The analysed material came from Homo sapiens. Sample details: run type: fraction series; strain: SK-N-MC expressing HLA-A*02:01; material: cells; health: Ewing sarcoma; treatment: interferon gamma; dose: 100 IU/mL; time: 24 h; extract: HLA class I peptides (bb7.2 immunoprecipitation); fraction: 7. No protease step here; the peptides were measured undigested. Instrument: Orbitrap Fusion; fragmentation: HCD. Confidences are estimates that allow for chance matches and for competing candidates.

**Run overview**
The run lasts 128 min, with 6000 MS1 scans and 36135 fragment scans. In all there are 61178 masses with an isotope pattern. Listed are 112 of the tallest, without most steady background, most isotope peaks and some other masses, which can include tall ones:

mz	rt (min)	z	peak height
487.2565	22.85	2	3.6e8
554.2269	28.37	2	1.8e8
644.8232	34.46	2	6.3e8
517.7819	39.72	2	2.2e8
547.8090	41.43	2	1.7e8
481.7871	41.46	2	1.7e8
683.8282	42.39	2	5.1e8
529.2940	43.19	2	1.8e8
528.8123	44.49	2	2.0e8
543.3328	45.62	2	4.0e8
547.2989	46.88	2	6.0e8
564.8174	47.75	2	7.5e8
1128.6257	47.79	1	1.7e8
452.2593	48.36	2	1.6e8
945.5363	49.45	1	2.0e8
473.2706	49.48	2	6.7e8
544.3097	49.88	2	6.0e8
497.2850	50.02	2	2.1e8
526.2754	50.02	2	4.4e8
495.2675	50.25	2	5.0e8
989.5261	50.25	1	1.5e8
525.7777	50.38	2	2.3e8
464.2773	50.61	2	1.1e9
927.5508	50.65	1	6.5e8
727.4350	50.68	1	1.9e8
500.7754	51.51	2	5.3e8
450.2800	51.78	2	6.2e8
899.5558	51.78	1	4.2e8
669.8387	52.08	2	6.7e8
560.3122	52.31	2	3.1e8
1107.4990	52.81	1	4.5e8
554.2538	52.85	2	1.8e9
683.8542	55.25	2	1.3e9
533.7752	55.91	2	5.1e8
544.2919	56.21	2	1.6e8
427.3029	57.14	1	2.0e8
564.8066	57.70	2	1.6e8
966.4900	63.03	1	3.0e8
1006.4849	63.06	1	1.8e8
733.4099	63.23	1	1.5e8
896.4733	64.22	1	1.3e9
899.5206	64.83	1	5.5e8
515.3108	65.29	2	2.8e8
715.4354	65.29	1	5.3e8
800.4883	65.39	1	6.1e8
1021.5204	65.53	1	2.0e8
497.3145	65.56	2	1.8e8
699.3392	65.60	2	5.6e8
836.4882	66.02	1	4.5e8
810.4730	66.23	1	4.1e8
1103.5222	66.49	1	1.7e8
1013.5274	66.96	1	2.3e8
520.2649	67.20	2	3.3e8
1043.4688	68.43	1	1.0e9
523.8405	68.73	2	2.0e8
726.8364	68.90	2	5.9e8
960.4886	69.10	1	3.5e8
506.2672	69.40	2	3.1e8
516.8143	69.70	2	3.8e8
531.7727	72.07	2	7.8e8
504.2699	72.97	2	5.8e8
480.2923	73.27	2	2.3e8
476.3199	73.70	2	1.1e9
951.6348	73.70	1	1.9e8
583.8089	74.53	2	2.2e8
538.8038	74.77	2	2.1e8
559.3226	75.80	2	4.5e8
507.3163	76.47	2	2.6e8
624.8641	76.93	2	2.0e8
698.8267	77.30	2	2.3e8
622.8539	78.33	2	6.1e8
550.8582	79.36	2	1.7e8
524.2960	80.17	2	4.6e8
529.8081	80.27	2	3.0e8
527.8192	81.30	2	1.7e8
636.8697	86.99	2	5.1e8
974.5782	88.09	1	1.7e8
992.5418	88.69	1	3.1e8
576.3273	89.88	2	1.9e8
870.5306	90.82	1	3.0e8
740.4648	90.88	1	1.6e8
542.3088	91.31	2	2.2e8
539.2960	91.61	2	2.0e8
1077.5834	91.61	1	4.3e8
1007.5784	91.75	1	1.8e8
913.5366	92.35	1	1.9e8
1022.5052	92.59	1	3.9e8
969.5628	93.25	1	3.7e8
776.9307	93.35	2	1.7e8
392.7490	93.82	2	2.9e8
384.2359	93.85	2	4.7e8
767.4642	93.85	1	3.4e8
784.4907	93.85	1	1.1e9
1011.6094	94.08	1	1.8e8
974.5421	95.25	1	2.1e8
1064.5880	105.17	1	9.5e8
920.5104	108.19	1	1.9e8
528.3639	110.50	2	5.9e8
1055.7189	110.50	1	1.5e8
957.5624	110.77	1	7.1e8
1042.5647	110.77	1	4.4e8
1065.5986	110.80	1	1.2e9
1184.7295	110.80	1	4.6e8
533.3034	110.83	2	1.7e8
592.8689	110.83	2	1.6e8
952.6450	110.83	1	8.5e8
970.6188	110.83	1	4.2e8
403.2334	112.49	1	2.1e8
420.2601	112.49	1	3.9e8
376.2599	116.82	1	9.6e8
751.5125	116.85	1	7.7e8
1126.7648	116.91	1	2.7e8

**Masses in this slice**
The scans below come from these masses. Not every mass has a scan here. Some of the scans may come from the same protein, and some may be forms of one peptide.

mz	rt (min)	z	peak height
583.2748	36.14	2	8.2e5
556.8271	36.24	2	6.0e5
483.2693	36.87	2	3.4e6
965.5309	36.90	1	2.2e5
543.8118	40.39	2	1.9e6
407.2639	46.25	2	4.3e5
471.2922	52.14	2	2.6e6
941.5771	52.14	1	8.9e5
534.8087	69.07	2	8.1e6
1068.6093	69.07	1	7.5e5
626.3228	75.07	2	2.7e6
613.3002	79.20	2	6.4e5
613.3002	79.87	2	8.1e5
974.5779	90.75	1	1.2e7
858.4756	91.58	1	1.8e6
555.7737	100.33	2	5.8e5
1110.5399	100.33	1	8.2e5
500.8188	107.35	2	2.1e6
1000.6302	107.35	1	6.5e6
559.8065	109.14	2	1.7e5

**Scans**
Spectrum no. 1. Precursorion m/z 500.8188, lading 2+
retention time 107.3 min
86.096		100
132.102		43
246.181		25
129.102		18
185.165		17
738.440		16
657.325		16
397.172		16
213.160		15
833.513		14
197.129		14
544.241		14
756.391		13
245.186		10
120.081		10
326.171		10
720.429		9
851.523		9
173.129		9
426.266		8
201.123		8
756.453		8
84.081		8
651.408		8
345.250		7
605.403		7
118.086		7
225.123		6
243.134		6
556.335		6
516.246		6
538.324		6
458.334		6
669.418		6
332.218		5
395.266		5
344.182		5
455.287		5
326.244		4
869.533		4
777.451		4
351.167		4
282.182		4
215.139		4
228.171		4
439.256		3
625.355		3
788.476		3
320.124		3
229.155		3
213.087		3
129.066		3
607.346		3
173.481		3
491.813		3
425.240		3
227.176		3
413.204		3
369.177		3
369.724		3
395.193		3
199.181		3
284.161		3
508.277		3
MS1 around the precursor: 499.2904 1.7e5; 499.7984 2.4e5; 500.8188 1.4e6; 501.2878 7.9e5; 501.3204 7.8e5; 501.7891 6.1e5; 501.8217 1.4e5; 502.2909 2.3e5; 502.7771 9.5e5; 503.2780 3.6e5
Assignment: VIIETISLL
Match probability: 99%
Assigned peaks: Imm-L/I (86.096), y(1) (132.102), internal-IS-CO (173.129), a(2) (185.165), internal-TI-H2O (197.129), internal-IS (201.123), b(2) (213.160), internal-TI (215.139), internal-IE-H2O (225.123), y(2)-H2O (227.176), internal-IE (243.134), y(2) (245.186), internal-IET-H2O (326.171), b(3) (326.244), y(3) (332.218), internal-IET (344.182), b(4) (455.287), p-H2O²⁺ (491.813), b(5)-H2O (538.324), b(5) (556.335), b(6)-H2O (651.408), b(6) (669.418), b(7)-H2O (738.440), b(7) (756.453), y(7) (788.476), b(8)-H2O (851.523), b(8) (869.533)

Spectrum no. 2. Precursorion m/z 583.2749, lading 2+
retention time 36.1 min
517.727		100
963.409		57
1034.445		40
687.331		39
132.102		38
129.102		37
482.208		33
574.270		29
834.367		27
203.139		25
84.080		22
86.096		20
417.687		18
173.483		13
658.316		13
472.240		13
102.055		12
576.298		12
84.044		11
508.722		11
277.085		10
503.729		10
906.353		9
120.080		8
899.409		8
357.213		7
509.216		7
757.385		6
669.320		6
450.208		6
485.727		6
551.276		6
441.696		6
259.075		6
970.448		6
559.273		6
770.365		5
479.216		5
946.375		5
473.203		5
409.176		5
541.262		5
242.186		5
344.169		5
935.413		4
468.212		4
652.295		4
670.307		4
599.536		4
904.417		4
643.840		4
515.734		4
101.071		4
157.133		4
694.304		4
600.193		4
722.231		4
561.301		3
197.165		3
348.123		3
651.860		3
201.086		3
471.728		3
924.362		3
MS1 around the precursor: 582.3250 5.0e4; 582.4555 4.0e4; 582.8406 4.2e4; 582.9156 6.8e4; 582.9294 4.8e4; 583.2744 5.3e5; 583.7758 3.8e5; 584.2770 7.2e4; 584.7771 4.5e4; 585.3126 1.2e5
Assignment: KLDDSQM(+15.99)EAL
Match probability: 99%
Assigned peaks: Imm-E-H2O (84.044), Imm-K-NH3 (84.080), Imm-L/I (86.096), Imm-Q (101.071), Imm-E (102.055), y(1) (132.102), internal-EA (201.086), y(2) (203.139), b(2) (242.186), internal-M(+15.99)E-H2O (259.075), internal-M(+15.99)E (277.085), b(6)²⁺ (344.169), internal-M(+15.99)EA (348.123), b(3) (357.213), b(7)-NH3²⁺ (409.176), b(7)²⁺ (417.687), b(4) (472.240), b(8)-H2O²⁺ (473.203), y(4) (479.216), b(8)²⁺ (482.208), b(9)-H2O²⁺ (508.722), b(9)-NH3²⁺ (509.216), b(9)²⁺ (517.727), b(5)-H2O (541.262), p-CH4SO²⁺ (551.276), b(5) (559.273), p-H2O²⁺ (574.270), b(6)-H2O (669.320), b(6)-NH3 (670.307), b(6) (687.331), y(6) (694.304), b(7)-CH4SO (770.365), b(7) (834.367), b(8)-CH4SO (899.409), y(8)-H2O (906.353), y(8) (924.362), a(8) (935.413), b(8)-NH3 (946.375), b(8) (963.409), b(9)-CH4SO (970.448), b(9) (1034.445)

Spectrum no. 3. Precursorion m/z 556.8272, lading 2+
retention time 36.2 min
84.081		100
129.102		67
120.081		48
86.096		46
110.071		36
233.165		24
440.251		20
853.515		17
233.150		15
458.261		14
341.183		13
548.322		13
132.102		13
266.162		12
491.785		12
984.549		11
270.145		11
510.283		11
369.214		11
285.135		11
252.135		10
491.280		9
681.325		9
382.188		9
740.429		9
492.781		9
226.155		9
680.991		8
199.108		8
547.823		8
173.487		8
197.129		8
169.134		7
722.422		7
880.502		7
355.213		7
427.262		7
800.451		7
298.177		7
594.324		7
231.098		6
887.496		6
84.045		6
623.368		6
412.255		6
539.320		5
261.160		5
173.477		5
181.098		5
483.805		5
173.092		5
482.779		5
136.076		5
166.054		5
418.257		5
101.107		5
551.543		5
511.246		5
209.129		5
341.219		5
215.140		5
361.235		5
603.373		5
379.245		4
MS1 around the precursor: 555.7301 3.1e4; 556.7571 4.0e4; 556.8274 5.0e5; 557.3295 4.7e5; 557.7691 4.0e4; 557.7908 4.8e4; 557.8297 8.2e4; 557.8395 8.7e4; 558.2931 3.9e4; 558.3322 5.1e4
Assignment: KPFHKIETL
Match probability: 99%
Assigned peaks: Imm-E-H2O (84.045), Imm-K-NH3 (84.081), Imm-L/I (86.096), a(1) (101.107), Imm-H (110.071), Imm-F (120.081), y(1) (132.102), b(2)-NH3 (209.129), y(2)-H2O (215.140), b(2) (226.155), y(2) (233.150), b(3)-H2O (355.213), internal-HKI (379.245), internal-PFH (382.188), b(8)²⁺ (491.280), b(8)²⁺+i (491.785), y(8)²⁺ (492.781), b(4) (510.283), p-H2O²⁺ (547.823), y(5) (603.373), internal-PFHKI (623.368), y(6)-H2O (722.422), y(6) (740.429), b(7) (880.502), y(7) (887.496), y(8) (984.549)

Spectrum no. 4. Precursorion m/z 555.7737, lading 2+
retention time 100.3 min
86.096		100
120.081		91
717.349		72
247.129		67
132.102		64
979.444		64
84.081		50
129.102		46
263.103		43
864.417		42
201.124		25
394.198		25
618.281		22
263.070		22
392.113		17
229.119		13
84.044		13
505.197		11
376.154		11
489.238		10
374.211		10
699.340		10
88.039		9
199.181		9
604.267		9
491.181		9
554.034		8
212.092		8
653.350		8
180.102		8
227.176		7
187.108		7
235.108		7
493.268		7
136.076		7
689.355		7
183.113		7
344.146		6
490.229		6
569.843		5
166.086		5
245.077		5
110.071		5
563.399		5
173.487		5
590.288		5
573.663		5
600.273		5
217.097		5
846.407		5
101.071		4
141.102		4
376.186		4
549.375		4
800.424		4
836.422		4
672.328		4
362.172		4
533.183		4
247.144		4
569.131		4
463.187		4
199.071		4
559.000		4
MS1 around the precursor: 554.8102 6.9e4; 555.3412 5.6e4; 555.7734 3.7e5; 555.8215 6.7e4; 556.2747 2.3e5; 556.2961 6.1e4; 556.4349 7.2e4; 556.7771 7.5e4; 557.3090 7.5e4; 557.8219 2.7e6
Assignment: LLM(+15.99)DEVFDL
Match probability: 99%
Assigned peaks: Imm-E-H2O (84.044), Imm-L/I (86.096), Imm-D (88.039), Imm-F (120.081), y(1) (132.102), a(2) (199.181), b(2) (227.176), y(2)-H2O (229.119), internal-FD-CO (235.108), internal-DE (245.077), y(2) (247.129), internal-VF (247.144), internal-M(+15.99)D (263.070), internal-FD (263.103), internal-DEV (344.146), internal-VFD (362.172), b(3) (374.211), internal-LM(+15.99)D (376.154), y(3)-H2O (376.186), internal-M(+15.99)DE (392.113), y(3) (394.198), b(4) (489.238), internal-M(+15.99)DEV (491.181), y(4) (493.268), internal-LM(+15.99)DE (505.197), a(5) (590.288), b(5)-H2O (600.273), b(5) (618.281), b(6)-CH4SO (653.350), a(6) (689.355), b(6)-H2O (699.340), b(6) (717.349), b(7)-CH4SO (800.424), a(7) (836.422), b(7)-H2O (846.407), b(7) (864.417), b(8) (979.444)

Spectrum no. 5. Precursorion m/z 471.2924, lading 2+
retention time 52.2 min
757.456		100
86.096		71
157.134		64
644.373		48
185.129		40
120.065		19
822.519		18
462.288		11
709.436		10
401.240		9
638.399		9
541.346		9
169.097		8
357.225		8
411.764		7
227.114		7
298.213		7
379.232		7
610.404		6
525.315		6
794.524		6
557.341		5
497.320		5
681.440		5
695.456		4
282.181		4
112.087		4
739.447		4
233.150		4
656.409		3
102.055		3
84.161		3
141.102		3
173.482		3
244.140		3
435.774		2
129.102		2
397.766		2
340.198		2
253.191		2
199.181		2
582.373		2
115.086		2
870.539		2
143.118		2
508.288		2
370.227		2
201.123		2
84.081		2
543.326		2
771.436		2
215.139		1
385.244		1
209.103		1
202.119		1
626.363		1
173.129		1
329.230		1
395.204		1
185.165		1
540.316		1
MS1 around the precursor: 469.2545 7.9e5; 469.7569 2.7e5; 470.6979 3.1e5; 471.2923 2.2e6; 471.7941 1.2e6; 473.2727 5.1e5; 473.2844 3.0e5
Assignment: ALLSRPALT
Match probability: 99%
Assigned peaks: Imm-L/I (86.096), y(1)-H2O (102.055), Imm-R-NH3 (112.087), y(1) (120.065), internal-PA-CO (141.102), a(2) (157.134), internal-PA (169.097), internal-LS-CO (173.129), b(2) (185.129), internal-LS (201.123), y(2)-H2O (215.139), y(2) (233.150), internal-SR (244.140), internal-PAL (282.181), b(3) (298.213), internal-LSR (357.225), y(7)-H2O²⁺ (370.227), y(7)²⁺ (379.232), b(4) (385.244), y(4) (401.240), b(8)²⁺ (411.764), y(8)²⁺ (435.774), p-H2O²⁺ (462.288), y(5)-NH3 (540.316), b(5) (541.346), y(5) (557.341), a(6) (610.404), y(6)-H2O (626.363), b(6) (638.399), y(6) (644.373), a(7) (681.440), b(7) (709.436), y(7)-H2O (739.447), y(7) (757.456), a(8) (794.524), b(8) (822.519), y(8) (870.539)

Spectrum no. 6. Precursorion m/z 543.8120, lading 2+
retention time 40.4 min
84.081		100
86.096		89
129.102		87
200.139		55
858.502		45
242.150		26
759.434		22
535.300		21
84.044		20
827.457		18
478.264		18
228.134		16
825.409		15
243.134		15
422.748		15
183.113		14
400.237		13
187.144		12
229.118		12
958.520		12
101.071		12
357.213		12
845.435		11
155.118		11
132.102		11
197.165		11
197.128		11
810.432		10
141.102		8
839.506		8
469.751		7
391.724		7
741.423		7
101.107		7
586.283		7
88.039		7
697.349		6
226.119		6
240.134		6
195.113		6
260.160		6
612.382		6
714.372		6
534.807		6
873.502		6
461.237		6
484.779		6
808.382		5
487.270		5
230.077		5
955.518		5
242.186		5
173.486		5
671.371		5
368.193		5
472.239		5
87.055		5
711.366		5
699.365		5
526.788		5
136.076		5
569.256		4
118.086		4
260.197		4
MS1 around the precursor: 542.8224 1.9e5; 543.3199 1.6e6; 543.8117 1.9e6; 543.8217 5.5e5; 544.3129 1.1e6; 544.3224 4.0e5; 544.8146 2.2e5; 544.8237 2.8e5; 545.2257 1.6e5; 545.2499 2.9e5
Assignment: KLDKDNLQI
Match probability: 99%
Assigned peaks: Imm-Q-NH3 (84.044), Imm-K-NH3 (84.081), Imm-L/I (86.096), Imm-N (87.055), Imm-D (88.039), Imm-Q (101.071), a(1) (101.107), y(1) (132.102), y(2)-H2O (242.150), b(2) (242.186), y(2)-NH3 (243.134), y(2) (260.160), b(3) (357.213), b(8)-NH3²⁺ (469.751), internal-LDKD (472.239), b(8)²⁺ (478.264), p-H2O²⁺ (534.807), p-NH3²⁺ (535.300), b(6)-NH3 (697.349), b(6) (714.372), b(7)-NH3 (810.432), b(7) (827.457), y(7) (845.435), b(8) (955.518), y(8) (958.520)

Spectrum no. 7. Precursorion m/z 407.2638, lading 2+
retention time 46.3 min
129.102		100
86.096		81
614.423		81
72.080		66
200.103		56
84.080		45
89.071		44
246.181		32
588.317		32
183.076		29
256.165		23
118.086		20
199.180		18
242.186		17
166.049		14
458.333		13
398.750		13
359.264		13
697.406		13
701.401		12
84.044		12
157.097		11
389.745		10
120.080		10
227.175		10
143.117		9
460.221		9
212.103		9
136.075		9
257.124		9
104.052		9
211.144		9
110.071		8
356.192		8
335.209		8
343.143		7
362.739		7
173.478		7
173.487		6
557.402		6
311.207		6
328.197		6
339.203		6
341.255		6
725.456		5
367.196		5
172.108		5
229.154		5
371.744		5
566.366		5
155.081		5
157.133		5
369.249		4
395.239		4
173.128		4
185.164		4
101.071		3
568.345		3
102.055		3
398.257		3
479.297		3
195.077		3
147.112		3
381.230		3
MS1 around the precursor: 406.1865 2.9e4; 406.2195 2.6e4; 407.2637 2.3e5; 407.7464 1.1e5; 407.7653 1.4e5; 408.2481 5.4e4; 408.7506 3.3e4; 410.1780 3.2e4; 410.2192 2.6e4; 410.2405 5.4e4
Assignment: AQGVVLKV
Match probability: 99%
Assigned peaks: Imm-V (72.080), Imm-Q-NH3 (84.044), Imm-K-NH3 (84.080), Imm-L/I (86.096), Imm-Q (101.071), y(1) (118.086), internal-GV-CO (129.102), internal-GV (157.097), a(2) (172.108), b(2)-NH3 (183.076), b(2) (200.103), y(2)-NH3 (229.154), internal-LK (242.186), y(2) (246.181), internal-GVV (256.165), b(3) (257.124), a(4) (328.197), y(3)-H2O (341.255), b(4) (356.192), y(3) (359.264), internal-GVVL (369.249), y(7)²⁺ (371.744), p-H2O²⁺ (398.257), p-NH3²⁺ (398.750), y(4) (458.333), y(5) (557.402), b(6) (568.345), y(6) (614.423), y(7)-NH3 (725.456)

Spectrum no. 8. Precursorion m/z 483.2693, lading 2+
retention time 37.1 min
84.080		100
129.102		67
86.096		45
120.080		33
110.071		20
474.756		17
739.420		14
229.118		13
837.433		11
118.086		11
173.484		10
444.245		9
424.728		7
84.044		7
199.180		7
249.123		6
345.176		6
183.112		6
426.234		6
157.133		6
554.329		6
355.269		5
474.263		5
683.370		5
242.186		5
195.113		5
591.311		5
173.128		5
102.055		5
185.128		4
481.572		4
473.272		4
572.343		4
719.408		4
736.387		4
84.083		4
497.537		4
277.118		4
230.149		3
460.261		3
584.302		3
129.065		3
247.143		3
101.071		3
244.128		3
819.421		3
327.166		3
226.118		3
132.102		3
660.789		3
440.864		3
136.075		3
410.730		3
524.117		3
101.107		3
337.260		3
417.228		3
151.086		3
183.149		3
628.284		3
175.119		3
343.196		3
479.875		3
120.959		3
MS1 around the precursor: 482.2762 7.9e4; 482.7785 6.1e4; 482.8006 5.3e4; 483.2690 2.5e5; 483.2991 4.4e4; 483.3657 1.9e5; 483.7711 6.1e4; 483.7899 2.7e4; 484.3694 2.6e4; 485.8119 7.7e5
Assignment: KTDKVFEV
Match probability: 99%
Assigned peaks: Imm-E-H2O (84.044), Imm-K-NH3 (84.080), a(1) (101.107), Imm-E (102.055), y(1) (118.086), Imm-F (120.080), y(2)-H2O (229.118), b(2) (230.149), b(3)-H2O (327.166), internal-DKV (343.196), b(3) (345.176), b(7)²⁺ (424.728), internal-TDKV (444.245), b(4) (473.272), p-H2O²⁺ (474.263), p-NH3²⁺ (474.756), b(5)-H2O (554.329), b(5) (572.343), b(6) (719.408), y(6) (736.387), y(7)-H2O (819.421), y(7) (837.433)

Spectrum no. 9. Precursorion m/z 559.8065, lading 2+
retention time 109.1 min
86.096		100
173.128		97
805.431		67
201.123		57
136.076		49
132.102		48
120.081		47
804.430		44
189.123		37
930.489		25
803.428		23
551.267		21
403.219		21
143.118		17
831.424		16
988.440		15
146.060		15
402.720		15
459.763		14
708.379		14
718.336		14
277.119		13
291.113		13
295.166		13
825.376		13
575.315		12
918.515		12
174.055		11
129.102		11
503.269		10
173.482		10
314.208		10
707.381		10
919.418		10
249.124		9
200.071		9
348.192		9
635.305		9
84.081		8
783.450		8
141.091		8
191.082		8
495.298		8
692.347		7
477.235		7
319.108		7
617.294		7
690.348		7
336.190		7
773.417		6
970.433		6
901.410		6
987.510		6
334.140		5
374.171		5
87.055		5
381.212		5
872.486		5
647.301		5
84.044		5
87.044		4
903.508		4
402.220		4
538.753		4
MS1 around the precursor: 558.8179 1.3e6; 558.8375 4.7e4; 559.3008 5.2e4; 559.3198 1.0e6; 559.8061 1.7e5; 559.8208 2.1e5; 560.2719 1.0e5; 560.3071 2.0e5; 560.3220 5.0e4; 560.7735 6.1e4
Assignment: no peptide assigned

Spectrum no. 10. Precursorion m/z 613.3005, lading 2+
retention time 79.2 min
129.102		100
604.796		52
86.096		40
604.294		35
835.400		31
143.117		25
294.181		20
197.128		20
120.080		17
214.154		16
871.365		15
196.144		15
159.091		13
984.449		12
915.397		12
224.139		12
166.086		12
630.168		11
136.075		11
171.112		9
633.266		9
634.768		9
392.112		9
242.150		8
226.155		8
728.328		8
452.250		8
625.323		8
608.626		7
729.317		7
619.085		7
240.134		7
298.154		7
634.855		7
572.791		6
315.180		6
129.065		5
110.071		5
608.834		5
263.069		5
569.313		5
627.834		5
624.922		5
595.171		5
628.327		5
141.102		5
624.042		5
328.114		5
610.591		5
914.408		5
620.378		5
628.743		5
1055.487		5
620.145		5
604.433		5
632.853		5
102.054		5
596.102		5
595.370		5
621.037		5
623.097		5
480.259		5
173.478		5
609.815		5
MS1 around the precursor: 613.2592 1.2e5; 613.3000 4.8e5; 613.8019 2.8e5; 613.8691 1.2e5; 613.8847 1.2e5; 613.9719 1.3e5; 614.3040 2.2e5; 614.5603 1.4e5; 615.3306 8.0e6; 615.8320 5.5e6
Assignment: QLIDM(+15.99)EWKF
Match probability: 99%
Assigned peaks: Imm-L/I (86.096), Imm-E (102.054), Imm-F (120.080), Imm-W (159.091), y(1) (166.086), a(2) (214.154), b(2)-H2O (224.139), b(2) (242.150), internal-DM(+15.99) (263.069), y(2) (294.181), internal-WK (315.180), internal-DM(+15.99)E (392.112), b(4)-H2O (452.250), y(3) (480.259), p-H2O²⁺ (604.294), p-H2O²⁺+i (604.796), b(6)-H2O (728.328), b(6)-NH3 (729.317), y(6) (871.365), b(7)-H2O (914.408), b(7)-NH3 (915.397), y(7) (984.449)

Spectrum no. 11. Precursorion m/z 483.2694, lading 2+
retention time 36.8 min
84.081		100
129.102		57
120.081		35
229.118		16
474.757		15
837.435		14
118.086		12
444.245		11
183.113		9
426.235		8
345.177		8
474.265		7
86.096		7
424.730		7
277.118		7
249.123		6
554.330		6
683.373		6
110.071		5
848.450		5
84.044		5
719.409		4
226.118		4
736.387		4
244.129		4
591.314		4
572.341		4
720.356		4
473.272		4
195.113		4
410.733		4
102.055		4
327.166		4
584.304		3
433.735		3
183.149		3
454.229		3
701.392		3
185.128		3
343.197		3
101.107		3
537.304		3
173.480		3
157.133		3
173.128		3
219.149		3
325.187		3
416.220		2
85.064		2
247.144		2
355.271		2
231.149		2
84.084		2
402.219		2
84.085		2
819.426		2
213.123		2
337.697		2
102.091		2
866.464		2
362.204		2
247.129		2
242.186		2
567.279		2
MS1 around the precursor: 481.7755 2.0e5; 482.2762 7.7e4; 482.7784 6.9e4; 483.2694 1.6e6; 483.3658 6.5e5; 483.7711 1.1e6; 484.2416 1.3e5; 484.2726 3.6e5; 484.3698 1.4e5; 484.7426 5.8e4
Same precursor as scan 8 and at about the same time. The peaks in common include scan 8's b(3), b(4), b(5), b(6), b(7)²⁺, y(1), y(6) and y(7).
Assignment: KTDKVFEV
Match probability: 99%
Assigned peaks: Imm-E-H2O (84.044), Imm-K-NH3 (84.081), a(1) (101.107), Imm-E (102.055), y(1) (118.086), Imm-F (120.081), b(2)-NH3 (213.123), y(2)-H2O (229.118), y(2) (247.129), b(3)-H2O (327.166), internal-DKV (343.197), b(3) (345.177), b(7)-NH3²⁺ (416.220), b(7)²⁺ (424.730), internal-TDKV (444.245), b(4) (473.272), p-H2O²⁺ (474.265), p-NH3²⁺ (474.757), b(5)-H2O (554.330), b(5) (572.341), b(6)-H2O (701.392), b(6) (719.409), y(6) (736.387), y(7)-H2O (819.426), y(7) (837.435), b(7) (848.450)

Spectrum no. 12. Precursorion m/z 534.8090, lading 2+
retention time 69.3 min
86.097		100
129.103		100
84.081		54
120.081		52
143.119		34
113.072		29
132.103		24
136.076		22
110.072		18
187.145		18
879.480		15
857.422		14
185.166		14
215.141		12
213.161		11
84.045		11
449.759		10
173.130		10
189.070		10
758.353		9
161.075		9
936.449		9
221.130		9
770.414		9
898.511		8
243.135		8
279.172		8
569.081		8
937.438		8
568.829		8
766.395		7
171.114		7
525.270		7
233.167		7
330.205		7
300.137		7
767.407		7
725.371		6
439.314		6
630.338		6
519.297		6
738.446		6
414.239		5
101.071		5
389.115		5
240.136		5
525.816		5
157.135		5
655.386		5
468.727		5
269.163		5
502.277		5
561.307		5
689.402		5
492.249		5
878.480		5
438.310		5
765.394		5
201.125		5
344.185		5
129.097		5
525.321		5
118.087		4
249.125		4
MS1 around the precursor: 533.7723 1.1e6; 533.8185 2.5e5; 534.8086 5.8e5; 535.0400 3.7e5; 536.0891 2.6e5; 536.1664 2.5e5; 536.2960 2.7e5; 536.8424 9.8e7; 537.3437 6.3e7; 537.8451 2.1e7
Assignment: GLKDFKTFL
Match probability: 99%
Assigned peaks: Imm-K-NH3 (84.081), Imm-L/I (86.097), Imm-F (120.081), y(1) (132.103), a(2) (143.119), b(2) (171.114), y(2) (279.172), b(4) (414.239), y(7)²⁺ (449.759), internal-DFKT (492.249), internal-KDFK (519.297), b(5) (561.307), y(5) (655.386), b(6) (689.402), y(6) (770.414), y(7) (898.511)

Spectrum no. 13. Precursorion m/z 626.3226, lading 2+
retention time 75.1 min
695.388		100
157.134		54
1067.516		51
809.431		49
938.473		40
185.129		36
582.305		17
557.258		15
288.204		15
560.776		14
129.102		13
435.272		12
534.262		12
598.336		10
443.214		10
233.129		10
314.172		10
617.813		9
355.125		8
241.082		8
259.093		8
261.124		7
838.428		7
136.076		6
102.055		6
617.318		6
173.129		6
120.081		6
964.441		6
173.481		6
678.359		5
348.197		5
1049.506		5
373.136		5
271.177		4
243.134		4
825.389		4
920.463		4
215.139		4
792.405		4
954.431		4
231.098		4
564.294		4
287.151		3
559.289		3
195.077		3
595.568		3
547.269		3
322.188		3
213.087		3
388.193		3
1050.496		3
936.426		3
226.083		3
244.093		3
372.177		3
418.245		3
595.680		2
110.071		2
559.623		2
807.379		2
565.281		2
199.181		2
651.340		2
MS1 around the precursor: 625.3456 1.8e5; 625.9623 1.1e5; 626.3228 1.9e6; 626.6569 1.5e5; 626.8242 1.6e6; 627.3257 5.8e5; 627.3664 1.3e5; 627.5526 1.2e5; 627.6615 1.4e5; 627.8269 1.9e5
Assignment: ALEENPYFRL
Match probability: 99%
Assigned peaks: Imm-E (102.055), Imm-F (120.081), Imm-Y (136.076), a(2) (157.134), b(2) (185.129), internal-LE-CO (215.139), internal-EN-H2O (226.083), internal-EE-CO (231.098), internal-PY-CO (233.129), internal-EE-H2O (241.082), internal-LE (243.134), internal-EN (244.093), internal-EE (259.093), internal-PY (261.124), y(2)-NH3 (271.177), y(2) (288.204), b(3) (314.172), y(5)²⁺ (348.197), internal-EEN-H2O (355.125), internal-LEE (372.177), internal-EEN (373.136), y(3)-NH3 (418.245), y(3) (435.272), b(4) (443.214), y(8)²⁺ (534.262), b(5) (557.258), b(9)²⁺ (560.776), internal-PYFR (564.294), y(4) (598.336), p-H2O²⁺ (617.318), p-NH3²⁺ (617.813), y(5)-NH3 (678.359), y(5) (695.388), y(6)-NH3 (792.405), y(6) (809.431), y(7)-H2O (920.463), y(7) (938.473), b(8) (964.441), y(8)-H2O (1049.506), y(8)-NH3 (1050.496), y(8) (1067.516)

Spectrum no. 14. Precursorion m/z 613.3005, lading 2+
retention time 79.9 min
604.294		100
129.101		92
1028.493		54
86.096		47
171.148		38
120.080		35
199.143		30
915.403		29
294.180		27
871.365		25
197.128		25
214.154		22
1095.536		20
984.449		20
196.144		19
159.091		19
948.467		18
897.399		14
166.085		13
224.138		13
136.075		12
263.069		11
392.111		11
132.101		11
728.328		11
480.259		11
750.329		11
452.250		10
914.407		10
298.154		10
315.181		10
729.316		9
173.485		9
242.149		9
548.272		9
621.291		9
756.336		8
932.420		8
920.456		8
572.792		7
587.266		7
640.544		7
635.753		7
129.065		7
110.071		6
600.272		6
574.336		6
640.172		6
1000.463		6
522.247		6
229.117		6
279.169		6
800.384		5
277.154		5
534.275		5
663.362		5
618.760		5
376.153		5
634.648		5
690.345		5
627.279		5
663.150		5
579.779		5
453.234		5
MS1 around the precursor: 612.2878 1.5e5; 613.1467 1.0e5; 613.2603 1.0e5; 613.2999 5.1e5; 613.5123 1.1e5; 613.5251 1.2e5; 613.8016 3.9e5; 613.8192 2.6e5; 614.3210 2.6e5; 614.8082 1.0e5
The same precursor as scan 10. Shared peaks include scan 10's b(2), y(1), y(2), y(3), y(6) and y(7).
Assignment: QLIDM(+15.99)EWKF
Match probability: 99%
Assigned peaks: Imm-L/I (86.096), Imm-F (120.080), Imm-W (159.091), y(1) (166.085), a(2) (214.154), b(2)-H2O (224.138), internal-ID (229.117), b(2) (242.149), internal-DM(+15.99) (263.069), y(2)-NH3 (277.154), y(2) (294.180), internal-WK (315.181), internal-IDM(+15.99) (376.153), internal-DM(+15.99)E (392.111), b(4)-H2O (452.250), b(4)-NH3 (453.234), y(3) (480.259), b(8)-NH3²⁺ (522.247), b(5)-NH3 (600.272), p-H2O²⁺ (604.294), b(6)-H2O (728.328), b(6)-NH3 (729.316), y(5) (756.336), y(6) (871.365), b(7)-H2O (914.407), b(7) (932.420), y(7) (984.449)

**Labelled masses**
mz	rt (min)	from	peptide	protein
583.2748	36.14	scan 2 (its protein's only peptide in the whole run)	KLDDSQM(+15.99)EAL	ZNFX1 (rests on one peptide)
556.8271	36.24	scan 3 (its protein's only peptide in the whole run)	KPFHKIETL	ZNF451 (rests on one peptide)
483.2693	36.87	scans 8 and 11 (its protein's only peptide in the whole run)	KTDKVFEV	PCMT1 (rests on one peptide)
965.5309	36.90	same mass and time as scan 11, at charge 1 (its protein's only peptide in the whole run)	KTDKVFEV	PCMT1 (rests on one peptide)
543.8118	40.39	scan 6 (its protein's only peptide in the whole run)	KLDKDNLQI	NAA16 (rests on one peptide)
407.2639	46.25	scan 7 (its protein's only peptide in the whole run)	AQGVVLKV	ARPC5L (rests on one peptide)
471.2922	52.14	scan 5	ALLSRPALT	PLA2G12A
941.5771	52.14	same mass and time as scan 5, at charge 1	ALLSRPALT	PLA2G12A
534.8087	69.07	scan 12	GLKDFKTFL	RGPD1 (or a close relative)
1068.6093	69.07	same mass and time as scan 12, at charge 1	GLKDFKTFL	RGPD1 (or a close relative)
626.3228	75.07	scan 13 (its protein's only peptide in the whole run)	ALEENPYFRL	OSBPL8 (rests on one peptide)
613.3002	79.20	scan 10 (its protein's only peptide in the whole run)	QLIDM(+15.99)EWKF	COMMD7 (rests on one peptide)
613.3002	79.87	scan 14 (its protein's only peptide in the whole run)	QLIDM(+15.99)EWKF	COMMD7 (rests on one peptide)
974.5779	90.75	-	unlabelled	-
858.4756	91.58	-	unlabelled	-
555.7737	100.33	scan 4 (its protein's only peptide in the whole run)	LLM(+15.99)DEVFDL	SNX13 (rests on one peptide)
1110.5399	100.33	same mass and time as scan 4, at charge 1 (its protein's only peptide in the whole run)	LLM(+15.99)DEVFDL	SNX13 (rests on one peptide)
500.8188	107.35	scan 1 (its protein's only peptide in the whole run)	VIIETISLL	MT-ATP6 (rests on one peptide)
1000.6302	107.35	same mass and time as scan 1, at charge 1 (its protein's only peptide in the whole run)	VIIETISLL	MT-ATP6 (rests on one peptide)
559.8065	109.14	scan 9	unlabelled	-